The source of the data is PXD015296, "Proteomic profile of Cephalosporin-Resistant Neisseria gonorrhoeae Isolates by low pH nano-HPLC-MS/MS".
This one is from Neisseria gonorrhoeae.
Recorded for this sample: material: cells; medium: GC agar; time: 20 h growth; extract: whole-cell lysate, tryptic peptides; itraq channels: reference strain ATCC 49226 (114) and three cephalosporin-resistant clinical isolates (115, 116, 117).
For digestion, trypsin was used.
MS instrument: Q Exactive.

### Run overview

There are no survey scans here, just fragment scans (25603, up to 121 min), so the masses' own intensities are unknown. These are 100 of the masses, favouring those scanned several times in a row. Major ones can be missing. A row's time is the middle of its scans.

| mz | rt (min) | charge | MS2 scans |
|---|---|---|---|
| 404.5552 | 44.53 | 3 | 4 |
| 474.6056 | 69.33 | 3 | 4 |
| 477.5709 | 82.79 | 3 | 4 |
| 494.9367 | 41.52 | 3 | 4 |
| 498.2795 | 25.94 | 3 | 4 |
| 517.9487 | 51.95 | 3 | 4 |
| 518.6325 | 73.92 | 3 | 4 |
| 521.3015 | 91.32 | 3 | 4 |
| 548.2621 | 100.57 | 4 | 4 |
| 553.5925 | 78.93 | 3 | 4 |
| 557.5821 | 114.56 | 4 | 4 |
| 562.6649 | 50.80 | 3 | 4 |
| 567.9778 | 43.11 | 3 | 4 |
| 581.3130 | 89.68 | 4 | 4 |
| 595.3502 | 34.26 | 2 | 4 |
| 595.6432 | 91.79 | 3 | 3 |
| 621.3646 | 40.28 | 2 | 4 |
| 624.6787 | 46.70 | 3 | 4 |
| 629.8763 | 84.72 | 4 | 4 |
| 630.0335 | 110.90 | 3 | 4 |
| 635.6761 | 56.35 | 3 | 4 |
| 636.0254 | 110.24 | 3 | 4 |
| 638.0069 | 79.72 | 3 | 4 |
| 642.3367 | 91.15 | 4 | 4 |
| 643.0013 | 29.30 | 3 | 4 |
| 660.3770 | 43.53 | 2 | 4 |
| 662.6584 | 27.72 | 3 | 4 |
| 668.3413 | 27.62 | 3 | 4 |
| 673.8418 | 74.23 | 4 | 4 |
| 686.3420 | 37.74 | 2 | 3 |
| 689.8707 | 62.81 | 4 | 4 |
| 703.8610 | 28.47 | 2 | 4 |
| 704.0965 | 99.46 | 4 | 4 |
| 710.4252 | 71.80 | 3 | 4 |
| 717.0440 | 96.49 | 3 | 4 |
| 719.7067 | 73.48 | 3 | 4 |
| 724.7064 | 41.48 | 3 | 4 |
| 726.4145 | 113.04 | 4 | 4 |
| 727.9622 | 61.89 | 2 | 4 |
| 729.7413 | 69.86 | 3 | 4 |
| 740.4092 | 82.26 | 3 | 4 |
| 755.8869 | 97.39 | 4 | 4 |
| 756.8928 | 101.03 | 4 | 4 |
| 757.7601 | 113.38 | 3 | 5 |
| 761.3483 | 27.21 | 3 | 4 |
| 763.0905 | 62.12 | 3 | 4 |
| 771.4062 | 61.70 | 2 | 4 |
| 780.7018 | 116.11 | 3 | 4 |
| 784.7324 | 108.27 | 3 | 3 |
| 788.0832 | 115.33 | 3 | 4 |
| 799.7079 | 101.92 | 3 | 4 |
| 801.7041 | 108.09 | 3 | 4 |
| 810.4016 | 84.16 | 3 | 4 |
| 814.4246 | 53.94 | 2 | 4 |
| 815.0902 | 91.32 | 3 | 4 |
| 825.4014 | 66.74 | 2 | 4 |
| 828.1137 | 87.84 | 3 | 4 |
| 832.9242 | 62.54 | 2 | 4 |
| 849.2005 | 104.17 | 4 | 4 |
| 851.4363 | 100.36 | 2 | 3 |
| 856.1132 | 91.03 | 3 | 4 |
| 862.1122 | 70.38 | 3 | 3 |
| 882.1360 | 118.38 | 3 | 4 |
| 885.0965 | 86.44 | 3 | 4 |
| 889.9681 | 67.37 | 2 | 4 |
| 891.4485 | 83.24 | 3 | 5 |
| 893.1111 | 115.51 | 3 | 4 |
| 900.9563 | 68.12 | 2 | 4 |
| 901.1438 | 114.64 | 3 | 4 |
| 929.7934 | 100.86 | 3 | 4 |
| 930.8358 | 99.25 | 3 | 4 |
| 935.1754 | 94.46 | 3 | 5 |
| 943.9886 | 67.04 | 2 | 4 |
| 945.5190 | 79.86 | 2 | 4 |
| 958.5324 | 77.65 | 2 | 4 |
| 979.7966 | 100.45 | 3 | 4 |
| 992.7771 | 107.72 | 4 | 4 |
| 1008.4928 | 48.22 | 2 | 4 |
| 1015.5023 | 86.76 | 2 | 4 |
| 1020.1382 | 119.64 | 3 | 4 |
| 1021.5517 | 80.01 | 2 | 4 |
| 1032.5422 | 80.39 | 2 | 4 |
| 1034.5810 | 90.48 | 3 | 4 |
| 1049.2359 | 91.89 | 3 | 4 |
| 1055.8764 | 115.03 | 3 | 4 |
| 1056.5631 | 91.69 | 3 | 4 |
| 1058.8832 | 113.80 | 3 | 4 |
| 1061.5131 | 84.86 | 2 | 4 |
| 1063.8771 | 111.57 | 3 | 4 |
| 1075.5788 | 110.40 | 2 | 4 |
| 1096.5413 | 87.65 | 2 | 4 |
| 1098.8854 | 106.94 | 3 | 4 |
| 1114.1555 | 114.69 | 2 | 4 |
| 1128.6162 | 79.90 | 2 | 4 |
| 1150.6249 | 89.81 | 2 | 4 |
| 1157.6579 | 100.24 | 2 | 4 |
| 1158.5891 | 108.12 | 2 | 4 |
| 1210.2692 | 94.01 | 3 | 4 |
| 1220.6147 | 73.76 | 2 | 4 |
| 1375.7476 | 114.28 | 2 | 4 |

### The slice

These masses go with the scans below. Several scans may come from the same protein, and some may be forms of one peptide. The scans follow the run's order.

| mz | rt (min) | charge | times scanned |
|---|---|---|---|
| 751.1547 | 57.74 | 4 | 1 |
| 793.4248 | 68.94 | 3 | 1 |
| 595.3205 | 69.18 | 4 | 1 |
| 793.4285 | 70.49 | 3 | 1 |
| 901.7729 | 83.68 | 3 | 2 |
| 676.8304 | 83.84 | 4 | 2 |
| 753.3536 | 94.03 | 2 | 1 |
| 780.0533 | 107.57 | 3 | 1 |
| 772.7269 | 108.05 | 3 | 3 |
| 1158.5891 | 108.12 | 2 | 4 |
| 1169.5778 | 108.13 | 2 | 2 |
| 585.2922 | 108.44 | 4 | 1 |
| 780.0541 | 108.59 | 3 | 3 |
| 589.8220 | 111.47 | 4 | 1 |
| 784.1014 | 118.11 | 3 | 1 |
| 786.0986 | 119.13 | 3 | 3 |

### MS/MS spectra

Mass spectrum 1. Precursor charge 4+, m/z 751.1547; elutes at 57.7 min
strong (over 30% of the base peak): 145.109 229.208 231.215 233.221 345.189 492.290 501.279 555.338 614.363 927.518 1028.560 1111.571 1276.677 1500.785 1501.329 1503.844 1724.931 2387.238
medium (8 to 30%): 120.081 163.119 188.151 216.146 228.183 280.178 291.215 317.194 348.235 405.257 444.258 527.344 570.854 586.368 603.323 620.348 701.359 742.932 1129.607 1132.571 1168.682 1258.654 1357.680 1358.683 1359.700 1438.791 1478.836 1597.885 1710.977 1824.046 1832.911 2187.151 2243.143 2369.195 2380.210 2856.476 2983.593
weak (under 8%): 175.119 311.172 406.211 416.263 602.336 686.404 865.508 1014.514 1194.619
Putative peptide: unassigned

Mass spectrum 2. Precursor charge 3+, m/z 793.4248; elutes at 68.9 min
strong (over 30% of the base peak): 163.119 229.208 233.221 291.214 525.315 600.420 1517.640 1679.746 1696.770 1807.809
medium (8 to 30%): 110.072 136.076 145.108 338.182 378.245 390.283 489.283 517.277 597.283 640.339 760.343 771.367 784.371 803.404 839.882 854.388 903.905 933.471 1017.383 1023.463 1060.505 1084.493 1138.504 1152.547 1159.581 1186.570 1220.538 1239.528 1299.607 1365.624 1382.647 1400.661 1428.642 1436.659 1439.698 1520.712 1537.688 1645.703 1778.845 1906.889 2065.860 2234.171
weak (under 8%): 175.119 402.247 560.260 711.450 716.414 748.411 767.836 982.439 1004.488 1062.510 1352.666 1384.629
Putative peptide: [iTRAQ4plex]-NNSHQEFTLQATLQPIVK[iTRAQ4plex], carrying a sodium ion in place of a proton (+21.982 Da) at an undetermined site
Reliability: 0.40
Lower-ranked matches: -
Peak identities:
110.072,immonium H
145.108,whole tag
291.214,y1
390.283,y2
597.283,b4
600.420,y4
711.450,y5-NH3
760.343,b12-H2O++
1220.538,b9-NH3
1365.624,b10
1436.659,b11
1778.845,b14

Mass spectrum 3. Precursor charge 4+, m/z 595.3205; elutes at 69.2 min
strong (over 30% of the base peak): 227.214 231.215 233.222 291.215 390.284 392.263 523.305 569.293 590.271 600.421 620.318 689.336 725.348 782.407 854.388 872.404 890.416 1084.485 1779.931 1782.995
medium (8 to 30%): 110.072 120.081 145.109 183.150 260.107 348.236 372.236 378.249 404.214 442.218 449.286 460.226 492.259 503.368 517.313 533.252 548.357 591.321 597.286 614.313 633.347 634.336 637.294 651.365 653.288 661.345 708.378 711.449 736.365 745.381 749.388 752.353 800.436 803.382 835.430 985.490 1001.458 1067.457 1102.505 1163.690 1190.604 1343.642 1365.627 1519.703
Putative peptide: unassigned

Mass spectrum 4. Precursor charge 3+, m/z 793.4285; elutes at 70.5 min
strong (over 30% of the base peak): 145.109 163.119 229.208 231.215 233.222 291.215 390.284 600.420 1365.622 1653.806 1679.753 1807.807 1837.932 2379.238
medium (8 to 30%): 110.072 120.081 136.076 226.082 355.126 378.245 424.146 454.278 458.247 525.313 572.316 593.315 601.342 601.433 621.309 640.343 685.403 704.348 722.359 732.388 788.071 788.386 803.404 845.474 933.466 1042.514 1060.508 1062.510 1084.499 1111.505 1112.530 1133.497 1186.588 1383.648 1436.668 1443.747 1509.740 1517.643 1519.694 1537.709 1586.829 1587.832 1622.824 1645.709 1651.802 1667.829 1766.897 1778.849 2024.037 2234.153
Putative peptide: unidentified

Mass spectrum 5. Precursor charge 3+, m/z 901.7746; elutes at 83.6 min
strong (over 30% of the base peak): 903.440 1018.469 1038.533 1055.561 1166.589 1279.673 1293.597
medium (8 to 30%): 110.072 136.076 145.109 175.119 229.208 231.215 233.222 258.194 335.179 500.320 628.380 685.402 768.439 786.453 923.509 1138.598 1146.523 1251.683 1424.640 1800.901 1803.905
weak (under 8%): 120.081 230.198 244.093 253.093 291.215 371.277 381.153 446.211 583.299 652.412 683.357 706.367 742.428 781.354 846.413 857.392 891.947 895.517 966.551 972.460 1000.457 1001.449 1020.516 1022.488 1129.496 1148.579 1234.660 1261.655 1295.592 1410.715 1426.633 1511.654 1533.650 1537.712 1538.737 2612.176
Putative peptide: [iTRAQ4plex]-IIEQGTHDQLMFQN[Deamidated]GYYTMLR
Reliability: 0.99
Lower-ranked matches: -
Peak identities:
110.072,immonium H
120.081,immonium F
136.076,immonium Y
145.109,whole tag
175.119,y1
230.198,a1
244.093,internal DQ
253.093,internal HD
258.194,b1
371.277,b2
381.153,internal HDQ
500.320,b3
628.380,b4
683.357,y5
685.402,b5
768.439,b6-H2O
786.453,b6
846.413,y6
891.947,b14-H2O++
895.517,a7
903.440,y7
923.509,b7
1000.457,y8-H2O
1001.449,y8-NH3
1018.469,y8
1020.516,b8-H2O
1038.533,b8
1129.496,y9-NH3
1138.598,a9
1146.523,y9
1148.579,b9-H2O
1166.589,b9
1251.683,a10
1261.655,b10-H2O
1279.673,b10
1293.597,y10
1410.715,b11
1424.640,y11
1537.712,y12

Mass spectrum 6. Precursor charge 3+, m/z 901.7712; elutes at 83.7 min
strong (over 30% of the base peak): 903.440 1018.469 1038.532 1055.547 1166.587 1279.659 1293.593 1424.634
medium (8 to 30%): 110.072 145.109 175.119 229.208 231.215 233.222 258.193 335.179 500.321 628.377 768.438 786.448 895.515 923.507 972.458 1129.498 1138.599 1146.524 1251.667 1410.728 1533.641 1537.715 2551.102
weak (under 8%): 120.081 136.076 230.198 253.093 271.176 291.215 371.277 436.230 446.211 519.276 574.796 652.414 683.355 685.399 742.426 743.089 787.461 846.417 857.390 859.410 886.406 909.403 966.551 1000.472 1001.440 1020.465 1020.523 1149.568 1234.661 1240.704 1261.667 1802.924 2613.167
Same precursor as scan 5 and at about the same time. Recurring here: that scan's y5, y6, y7, y8, y9, y10, y11 and y12.
Putative peptide: [iTRAQ4plex]-IIEQGTHDQLMFQN[Deamidated]GYYTMLR
Reliability: 0.99
Lower-ranked matches: -
Peak identities:
110.072,immonium H
120.081,immonium F
136.076,immonium Y
145.109,whole tag
175.119,y1
230.198,a1
253.093,internal HD
258.193,b1
271.176,y2-NH3
371.277,b2
500.321,b3
574.796,b9-H2O++
628.377,b4
683.355,y5
685.399,b5
768.438,b6-H2O
786.448,b6
846.417,y6
886.406,y7-NH3
895.515,a7
903.440,y7
923.507,b7
1001.440,y8-NH3
1018.469,y8
1020.523,b8-H2O
1038.532,b8
1129.498,y9-NH3
1138.599,a9
1146.524,y9
1149.568,b9-NH3
1166.587,b9
1261.667,b10-H2O
1293.593,y10
1410.728,b11
1424.634,y11
1537.715,y12

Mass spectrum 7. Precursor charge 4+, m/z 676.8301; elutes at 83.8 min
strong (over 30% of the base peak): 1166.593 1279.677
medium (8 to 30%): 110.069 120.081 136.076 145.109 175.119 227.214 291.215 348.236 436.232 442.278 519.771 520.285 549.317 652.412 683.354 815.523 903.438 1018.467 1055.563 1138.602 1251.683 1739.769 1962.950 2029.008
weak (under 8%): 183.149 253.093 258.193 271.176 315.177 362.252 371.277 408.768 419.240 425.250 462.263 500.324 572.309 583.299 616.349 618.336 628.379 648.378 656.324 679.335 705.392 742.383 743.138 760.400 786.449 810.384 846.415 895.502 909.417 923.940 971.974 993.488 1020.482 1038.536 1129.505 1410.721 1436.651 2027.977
Putative peptide: [iTRAQ4plex]-IIEQGTHDQLMFQN[Deamidated]GYYTMLR with an M+1 precursor
Reliability: 0.90
Lower-ranked matches: -
Peak identities:
120.081,immonium F
136.076,immonium Y
145.109,whole tag
175.119,y1
253.093,internal HD
258.193,b1
271.176,y2-NH3
371.277,b2
419.240,y3
500.324,b3
519.771,b8++
628.379,b4
683.354,y5
786.449,b6
846.415,y6
903.438,y7
1018.467,y8
1038.536,b8
1129.505,y9-NH3
1138.602,a9
1166.593,b9
1251.683,a10
1279.677,b10
1410.721,b11

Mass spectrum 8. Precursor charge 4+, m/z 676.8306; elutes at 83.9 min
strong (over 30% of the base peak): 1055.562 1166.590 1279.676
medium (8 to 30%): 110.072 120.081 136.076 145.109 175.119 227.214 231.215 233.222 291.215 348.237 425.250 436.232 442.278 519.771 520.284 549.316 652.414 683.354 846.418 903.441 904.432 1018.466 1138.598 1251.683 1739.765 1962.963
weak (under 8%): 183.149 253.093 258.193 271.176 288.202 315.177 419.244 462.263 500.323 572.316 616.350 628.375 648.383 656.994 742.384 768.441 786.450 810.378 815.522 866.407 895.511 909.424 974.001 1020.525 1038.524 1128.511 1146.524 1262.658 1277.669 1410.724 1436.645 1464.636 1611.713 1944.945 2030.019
Putative peptide: [iTRAQ4plex]-IIEQGTHDQLMFQN[Deamidated]GYYTMLR with an M+1 precursor
Reliability: 0.90
Lower-ranked matches: -
Peak identities:
110.072,immonium H
120.081,immonium F
136.076,immonium Y
145.109,whole tag
175.119,y1
253.093,internal HD
258.193,b1
271.176,y2-NH3
288.202,y2
419.244,y3
462.263,b7++
500.323,b3
519.771,b8++
520.284,y4
628.375,b4
683.354,y5
768.441,b6-H2O
786.450,b6
846.418,y6
903.441,y7
1018.466,y8
1020.525,b8-H2O
1038.524,b8
1128.511,y9-H2O
1138.598,a9
1146.524,y9
1166.590,b9
1251.683,a10
1262.658,b10-NH3
1279.676,b10
1410.724,b11

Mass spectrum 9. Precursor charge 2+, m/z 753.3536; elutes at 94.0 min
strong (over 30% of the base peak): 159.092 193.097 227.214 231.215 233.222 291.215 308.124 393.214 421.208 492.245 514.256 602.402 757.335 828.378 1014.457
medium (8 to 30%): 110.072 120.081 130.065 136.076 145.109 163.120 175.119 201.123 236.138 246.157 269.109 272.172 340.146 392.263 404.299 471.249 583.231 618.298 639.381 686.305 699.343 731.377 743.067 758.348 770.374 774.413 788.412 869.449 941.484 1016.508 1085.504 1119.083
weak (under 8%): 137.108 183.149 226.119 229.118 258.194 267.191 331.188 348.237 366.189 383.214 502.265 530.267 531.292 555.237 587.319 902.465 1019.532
Putative peptide: unassigned

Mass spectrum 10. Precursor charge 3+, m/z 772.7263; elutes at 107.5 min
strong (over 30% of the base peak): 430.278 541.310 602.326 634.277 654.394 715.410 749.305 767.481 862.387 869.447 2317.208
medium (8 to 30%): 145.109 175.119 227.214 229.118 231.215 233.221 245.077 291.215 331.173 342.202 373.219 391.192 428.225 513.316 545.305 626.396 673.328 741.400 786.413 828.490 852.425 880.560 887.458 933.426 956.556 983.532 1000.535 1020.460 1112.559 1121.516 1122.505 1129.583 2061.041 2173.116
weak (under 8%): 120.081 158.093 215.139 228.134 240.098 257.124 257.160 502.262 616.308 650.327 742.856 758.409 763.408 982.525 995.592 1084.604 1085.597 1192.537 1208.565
Putative peptide: [iTRAQ4plex]-DAPILLLDEATSALDNESER
Reliability: 0.99
Lower-ranked matches: -
Peak identities:
145.109,whole tag
158.093,y1-NH3
175.119,y1
229.118,internal LD
245.077,internal DE
331.173,b2
342.202,internal LLD
391.192,y3
428.225,b3
513.316,a4
541.310,b4
626.396,a5
634.277,y5
654.394,b5
749.305,y6
767.481,b6
862.387,y7
880.560,b7
933.426,y8
995.592,b8
1020.460,y9
1121.516,y10
1192.537,y11
Likely also present: [iTRAQ4plex]-LDENGLTLEVQQLLGDGVVR, charge 3, m/z 771.43; its peaks: b2 373.219, y4 430.278, b3 502.262, y5 545.305, y6 602.326, b4 616.308, b5 673.328, y7 715.410, b6 786.413, y8 828.490, b7 887.458, y9 956.556, b8 1000.535, y10 1084.604, b9 1129.583

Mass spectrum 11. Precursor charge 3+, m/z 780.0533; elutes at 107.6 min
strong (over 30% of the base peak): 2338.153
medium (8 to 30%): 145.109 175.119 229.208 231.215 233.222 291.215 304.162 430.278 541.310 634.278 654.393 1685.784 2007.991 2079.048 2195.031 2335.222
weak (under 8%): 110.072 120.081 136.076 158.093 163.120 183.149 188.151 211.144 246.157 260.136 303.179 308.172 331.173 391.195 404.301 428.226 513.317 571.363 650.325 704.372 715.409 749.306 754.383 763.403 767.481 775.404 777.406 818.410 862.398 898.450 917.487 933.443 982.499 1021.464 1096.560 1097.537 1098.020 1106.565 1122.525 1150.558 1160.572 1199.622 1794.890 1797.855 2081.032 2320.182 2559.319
Relative to scan 10, this peptide measures about 21.98 Da heavier. Shared peaks include that scan's b4, b5, b6, y1, y3, y5, y6 and y7.
Putative peptide: [iTRAQ4plex]-DAPILLLDEATSALDNESER, carrying a sodium ion in place of a proton (+21.982 Da) at an undetermined site
Reliability: 0.90
Lower-ranked matches: -
Peak identities:
145.109,whole tag
158.093,y1-NH3
175.119,y1
260.136,b1
303.179,a2
304.162,y2
331.173,b2
391.195,y3
428.226,b3
513.317,a4
541.310,b4
634.278,y5
654.393,b5
749.306,y6
767.481,b6
862.398,y7
1797.855,y16
2007.991,y18
2079.048,y19
2338.153,prec

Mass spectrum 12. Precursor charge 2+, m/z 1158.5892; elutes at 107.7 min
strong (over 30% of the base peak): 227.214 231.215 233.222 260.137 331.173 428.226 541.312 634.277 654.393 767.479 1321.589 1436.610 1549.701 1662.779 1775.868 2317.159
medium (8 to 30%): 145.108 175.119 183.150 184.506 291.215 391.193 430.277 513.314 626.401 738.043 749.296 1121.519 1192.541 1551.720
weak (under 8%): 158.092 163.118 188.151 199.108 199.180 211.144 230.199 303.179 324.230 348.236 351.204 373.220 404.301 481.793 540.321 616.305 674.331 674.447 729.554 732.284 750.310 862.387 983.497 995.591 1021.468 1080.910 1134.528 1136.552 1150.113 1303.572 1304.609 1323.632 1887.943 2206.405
The same neutral mass as scan 10, at another charge and at about the same time. Recurring here: scan 10's b8, y1, y3, y5, y6, y7, y10 and y11.
Putative peptide: [iTRAQ4plex]-DAPILLLDEATSALDNESER
Reliability: 0.99
Lower-ranked matches: -
Peak identities:
145.108,whole tag
158.092,y1-NH3
175.119,y1
183.150,internal PI-CO
211.144,internal PI
260.137,b1
303.179,a2
324.230,internal PIL
331.173,b2
391.193,y3
428.226,b3
513.314,a4
541.312,b4
626.401,a5
634.277,y5
654.393,b5
732.284,y6-NH3
749.296,y6
767.479,b6
862.387,y7
995.591,b8
1121.519,y10
1192.541,y11
1303.572,y12-H2O
1321.589,y12
1436.610,y13
1549.701,y14
1662.779,y15
1775.868,y16

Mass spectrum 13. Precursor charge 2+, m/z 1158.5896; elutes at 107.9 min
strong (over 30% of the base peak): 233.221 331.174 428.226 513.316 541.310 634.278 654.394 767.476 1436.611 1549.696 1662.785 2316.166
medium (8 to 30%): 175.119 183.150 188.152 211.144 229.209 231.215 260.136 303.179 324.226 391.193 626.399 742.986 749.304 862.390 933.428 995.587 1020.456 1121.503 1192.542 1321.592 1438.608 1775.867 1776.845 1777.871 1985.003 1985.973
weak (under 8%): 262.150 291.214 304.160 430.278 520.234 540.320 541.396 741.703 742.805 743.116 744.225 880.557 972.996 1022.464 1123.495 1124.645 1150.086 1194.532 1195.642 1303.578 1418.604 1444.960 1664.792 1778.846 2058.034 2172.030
The same precursor as scan 12 and at about the same time. The peaks in common include that scan's y7, y10, y11, y12, y13, y14, y15 and y16.
Putative peptide: [iTRAQ4plex]-DAPILLLDEATSALDNESER
Reliability: 0.99
Lower-ranked matches: -
Peak identities:
175.119,y1
183.150,internal PI-CO
211.144,internal PI
260.136,b1
303.179,a2
304.160,y2
324.226,internal PIL
331.174,b2
391.193,y3
428.226,b3
513.316,a4
520.234,y4
541.310,b4
626.399,a5
634.278,y5
654.394,b5
749.304,y6
767.476,b6
862.390,y7
880.557,b7
933.428,y8
995.587,b8
1020.456,y9
1121.503,y10
1192.542,y11
1303.578,y12-H2O
1321.592,y12
1418.604,y13-H2O
1436.611,y13
1549.696,y14
1662.785,y15
1775.867,y16
2316.166,prec

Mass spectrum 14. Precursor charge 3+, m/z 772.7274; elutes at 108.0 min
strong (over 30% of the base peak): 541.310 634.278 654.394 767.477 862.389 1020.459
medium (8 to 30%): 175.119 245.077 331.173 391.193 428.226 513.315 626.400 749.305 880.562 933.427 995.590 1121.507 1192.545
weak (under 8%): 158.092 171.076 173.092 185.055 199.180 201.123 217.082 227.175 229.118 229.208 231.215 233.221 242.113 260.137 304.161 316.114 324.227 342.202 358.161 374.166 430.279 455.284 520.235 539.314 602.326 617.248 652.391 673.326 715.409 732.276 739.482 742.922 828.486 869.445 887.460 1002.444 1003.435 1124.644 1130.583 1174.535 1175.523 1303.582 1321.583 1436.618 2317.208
The same precursor as scan 10. The peaks in common include that scan's y3, y5, y6, y7, y8, y9, y10 and y11.
Putative peptide: [iTRAQ4plex]-DAPILLLDEATSALDNESER
Reliability: 0.99
Lower-ranked matches: -
Peak identities:
158.092,y1-NH3
173.092,internal AT
175.119,y1
199.180,internal IL-CO
201.123,internal LD-CO
217.082,internal ES
227.175,internal IL
229.118,internal LD
245.077,internal DE
260.137,b1
304.161,y2
316.114,internal DEA
324.227,internal PIL
331.173,b2
342.202,internal LLD
358.161,internal LDE
374.166,y3-NH3
391.193,y3
428.226,b3
455.284,internal LLLD
513.315,a4
520.235,y4
541.310,b4
617.248,y5-NH3
626.400,a5
634.278,y5
654.394,b5
732.276,y6-NH3
739.482,a6
749.305,y6
767.477,b6
862.389,y7
880.562,b7
933.427,y8
995.590,b8
1002.444,y9-H2O
1003.435,y9-NH3
1020.459,y9
1121.507,y10
1174.535,y11-H2O
1175.523,y11-NH3
1192.545,y11
1303.582,y12-H2O
1321.583,y12
1436.618,y13

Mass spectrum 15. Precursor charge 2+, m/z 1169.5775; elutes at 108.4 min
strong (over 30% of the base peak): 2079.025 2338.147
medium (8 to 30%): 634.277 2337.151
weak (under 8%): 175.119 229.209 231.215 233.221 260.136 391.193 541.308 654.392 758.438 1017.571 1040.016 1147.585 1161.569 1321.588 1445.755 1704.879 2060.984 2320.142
Putative peptide: [iTRAQ4plex]-DAPILLLDEATSALDNESER + a sodium ion in place of a proton (+21.982 Da) (site open)
Reliability: 0.40
Lower-ranked matches: -
Peak identities:
175.119,y1
260.136,b1
391.193,y3
541.308,b4
634.277,y5
654.392,b5
1017.571,b8
1040.016,y19++
1321.588,y12
1704.879,b15
2079.025,y19
2338.147,prec

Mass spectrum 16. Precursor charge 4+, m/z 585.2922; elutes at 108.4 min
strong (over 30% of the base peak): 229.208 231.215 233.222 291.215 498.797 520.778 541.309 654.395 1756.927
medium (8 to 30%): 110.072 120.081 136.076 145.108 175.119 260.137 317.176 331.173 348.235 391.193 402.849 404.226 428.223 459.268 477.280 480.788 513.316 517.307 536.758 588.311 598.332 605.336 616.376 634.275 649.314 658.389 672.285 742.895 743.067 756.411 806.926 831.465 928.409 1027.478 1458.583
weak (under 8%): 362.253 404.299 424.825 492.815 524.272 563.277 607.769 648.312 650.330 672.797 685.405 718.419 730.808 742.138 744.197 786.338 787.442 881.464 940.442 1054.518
The same neutral mass as scan 11, at another charge. A modification may sit on another residue here, which would move the fragments between the two sites. The peaks in common include that scan's b1, b2, b3, b4, b5, y1, y3 and y5.
Putative peptide: [iTRAQ4plex]-DAPILLLDEATSALDNESER + a sodium ion in place of a proton (+21.982 Da) (site open)
Reliability: 0.90
Lower-ranked matches: -
Peak identities:
145.108,whole tag
175.119,y1
260.137,b1
331.173,b2
391.193,y3
428.223,b3
513.316,a4
541.309,b4
607.769,y11++
634.275,y5
654.395,b5
672.285,y12++
786.338,y14++
1458.583,y13

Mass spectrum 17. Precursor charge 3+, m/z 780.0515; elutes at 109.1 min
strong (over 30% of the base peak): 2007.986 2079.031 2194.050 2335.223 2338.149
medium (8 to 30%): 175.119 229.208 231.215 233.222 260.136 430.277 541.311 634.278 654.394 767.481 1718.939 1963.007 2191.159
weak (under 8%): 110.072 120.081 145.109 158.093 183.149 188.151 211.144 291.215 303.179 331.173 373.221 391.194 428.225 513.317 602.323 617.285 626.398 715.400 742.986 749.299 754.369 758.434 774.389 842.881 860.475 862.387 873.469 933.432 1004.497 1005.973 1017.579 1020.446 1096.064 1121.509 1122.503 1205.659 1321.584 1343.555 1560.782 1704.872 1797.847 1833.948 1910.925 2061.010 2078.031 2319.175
The same precursor as scan 11, but 2 min later. The peaks in common include that scan's y1, y3, y5, y6, y7, y16, y18 and y19.
Putative peptide: [iTRAQ4plex]-DAPILLLDEATSALDNESER plus a sodium ion in place of a proton (+21.982 Da), site not determined
Reliability: 0.90
Lower-ranked matches: -
Peak identities:
145.109,whole tag
158.093,y1-NH3
175.119,y1
260.136,b1
303.179,a2
331.173,b2
391.194,y3
428.225,b3
513.317,a4
541.311,b4
626.398,a5
634.278,y5
654.394,b5
749.299,y6
767.481,b6
774.389,prec-NH3+++
842.881,y15++
862.387,y7
933.432,y8
1004.497,y18++
1017.579,b8
1020.446,y9
1121.509,y10
1321.584,y12
1704.872,b15
1797.847,y16
1910.925,y17
2007.986,y18
2061.010,y19-H2O
2079.031,y19
2338.149,prec

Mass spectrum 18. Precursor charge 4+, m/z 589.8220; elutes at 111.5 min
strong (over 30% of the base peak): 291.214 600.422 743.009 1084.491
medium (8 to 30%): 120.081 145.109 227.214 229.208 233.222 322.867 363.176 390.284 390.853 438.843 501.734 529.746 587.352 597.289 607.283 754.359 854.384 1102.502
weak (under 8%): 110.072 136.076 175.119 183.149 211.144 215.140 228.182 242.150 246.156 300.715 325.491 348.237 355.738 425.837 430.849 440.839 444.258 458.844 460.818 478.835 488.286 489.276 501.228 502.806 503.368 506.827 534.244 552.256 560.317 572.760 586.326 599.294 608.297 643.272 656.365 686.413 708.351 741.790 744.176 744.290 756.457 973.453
Putative peptide: [iTRAQ4plex]-NNSHQEFTLQATLQPIVK[iTRAQ4plex]
Reliability: 0.90
Lower-ranked matches: -
Peak identities:
110.072,immonium H
120.081,immonium F
145.109,whole tag
183.149,internal PI-CO
211.144,internal PI
215.140,internal TL
242.150,internal LQ
291.214,y1
300.715,y4++
363.176,b5++
390.284,y2
501.228,b7++
503.368,y3
597.289,b4
599.294,b9-H2O++
600.422,y4
608.297,b9++
854.384,b6
1084.491,b8-H2O
1102.502,b8

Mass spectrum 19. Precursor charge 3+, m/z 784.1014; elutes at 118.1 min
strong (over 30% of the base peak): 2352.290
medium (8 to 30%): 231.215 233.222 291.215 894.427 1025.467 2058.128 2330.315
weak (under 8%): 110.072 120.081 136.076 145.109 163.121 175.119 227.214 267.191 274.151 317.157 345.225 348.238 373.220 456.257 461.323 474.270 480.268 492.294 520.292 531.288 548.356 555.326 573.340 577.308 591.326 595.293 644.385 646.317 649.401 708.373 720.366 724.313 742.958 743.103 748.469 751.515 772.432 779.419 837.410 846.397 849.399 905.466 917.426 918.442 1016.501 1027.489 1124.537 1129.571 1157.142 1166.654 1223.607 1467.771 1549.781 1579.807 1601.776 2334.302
Putative peptide: no reliable match
Some peaks fit a peptide that may have been co-isolated: [iTRAQ4plex]-TFNC[Carbamidomethyl]GIGMVVIVAAEDADAVR, charge 3, m/z 784.74; its peaks: y1 175.119, y3 345.225, y5 531.288, y6 646.317, b6 837.410, y8 846.397, b7 894.427, y10 1016.501, b8 1025.467, b9 1124.537, b10 1223.607

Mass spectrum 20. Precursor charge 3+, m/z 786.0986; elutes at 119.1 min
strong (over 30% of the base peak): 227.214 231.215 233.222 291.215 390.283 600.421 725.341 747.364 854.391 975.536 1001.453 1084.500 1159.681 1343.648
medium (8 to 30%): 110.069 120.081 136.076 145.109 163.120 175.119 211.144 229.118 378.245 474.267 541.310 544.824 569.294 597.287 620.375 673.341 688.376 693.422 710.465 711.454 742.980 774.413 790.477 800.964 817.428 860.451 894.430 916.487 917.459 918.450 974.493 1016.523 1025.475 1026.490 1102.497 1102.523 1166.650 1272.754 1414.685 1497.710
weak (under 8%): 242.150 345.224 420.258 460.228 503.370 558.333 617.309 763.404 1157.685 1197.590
The same neutral mass as scan 18, in a different charge state, but 8 min later. Shared peaks include scan 18's b4, b6, b8, y1, y2, y3 and y4.
Putative peptide: [iTRAQ4plex]-NNSHQEFTLQATLQPIVK[iTRAQ4plex]
Reliability: 0.99
Lower-ranked matches: -
Peak identities:
110.069,immonium H
120.081,immonium F
145.109,whole tag
211.144,internal PI
242.150,internal LQ
291.215,y1
390.283,y2
460.228,b3
503.370,y3
569.294,a4
597.287,b4
600.421,y4
711.454,y5-NH3
725.341,b5
854.391,b6
1001.453,b7
1084.500,b8-H2O
1102.497,b8
1197.590,b9-H2O
1343.648,b10
1414.685,b11
1497.710,b12-H2O
Likely also present: [iTRAQ4plex]-SELTGDINEQLVVEFYSK[iTRAQ4plex], charge 3, m/z 787.08; its peaks: y2 378.245, b3 474.267, y3 541.310, y4 688.376, b6 747.364, y5 817.428, b7 860.451, y6 916.487, b8 974.493

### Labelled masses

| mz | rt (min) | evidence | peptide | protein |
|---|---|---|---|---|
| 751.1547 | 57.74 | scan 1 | unassigned | - |
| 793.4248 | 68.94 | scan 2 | [iTRAQ4plex]-NNSHQEFTLQATLQPIVK[iTRAQ4plex] plus a sodium ion in place of a proton (+21.982 Da), site not determined (only a guess) | Pilus assembly protein PilP (Q5FAC9), if the peptide is right |
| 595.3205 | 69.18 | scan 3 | unassigned | - |
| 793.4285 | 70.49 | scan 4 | unassigned | - |
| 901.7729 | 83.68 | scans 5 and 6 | [iTRAQ4plex]-IIEQGTHDQLMFQN[Deamidated]GYYTMLR | msbA |
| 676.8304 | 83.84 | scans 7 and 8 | [iTRAQ4plex]-IIEQGTHDQLMFQN[Deamidated]GYYTMLR with an M+1 precursor | msbA |
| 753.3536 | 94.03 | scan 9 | unassigned | - |
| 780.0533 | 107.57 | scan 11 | [iTRAQ4plex]-DAPILLLDEATSALDNESER with a sodium ion in place of a proton (+21.982 Da) (unlocalised) | msbA |
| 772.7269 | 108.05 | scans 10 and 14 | [iTRAQ4plex]-DAPILLLDEATSALDNESER | msbA |
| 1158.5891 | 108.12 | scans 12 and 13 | [iTRAQ4plex]-DAPILLLDEATSALDNESER | msbA |
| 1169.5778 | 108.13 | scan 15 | [iTRAQ4plex]-DAPILLLDEATSALDNESER + a sodium ion in place of a proton (+21.982 Da) (site open) (only a guess) | msbA, if the peptide is right |
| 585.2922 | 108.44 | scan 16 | [iTRAQ4plex]-DAPILLLDEATSALDNESER with a sodium ion in place of a proton (+21.982 Da); the site is not settled | msbA |
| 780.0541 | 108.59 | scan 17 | [iTRAQ4plex]-DAPILLLDEATSALDNESER with a sodium ion in place of a proton (+21.982 Da) (unlocalised) | msbA |
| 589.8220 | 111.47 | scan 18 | [iTRAQ4plex]-NNSHQEFTLQATLQPIVK[iTRAQ4plex] | Pilus assembly protein PilP (Q5FAC9) |
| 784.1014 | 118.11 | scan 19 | unassigned | - |
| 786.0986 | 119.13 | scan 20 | [iTRAQ4plex]-NNSHQEFTLQATLQPIVK[iTRAQ4plex] | Pilus assembly protein PilP (Q5FAC9) |

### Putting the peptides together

- Scans 5, 6, 7, 8, 10, 11, 12, 13, 14, 16 and 17: 2 peptides of ATP-dependent lipid A-core flippase (msbA, Q5F4X8). These scans cover residues 531-550 and 589-609 of its 622 residues. Scan 15 may belong here too.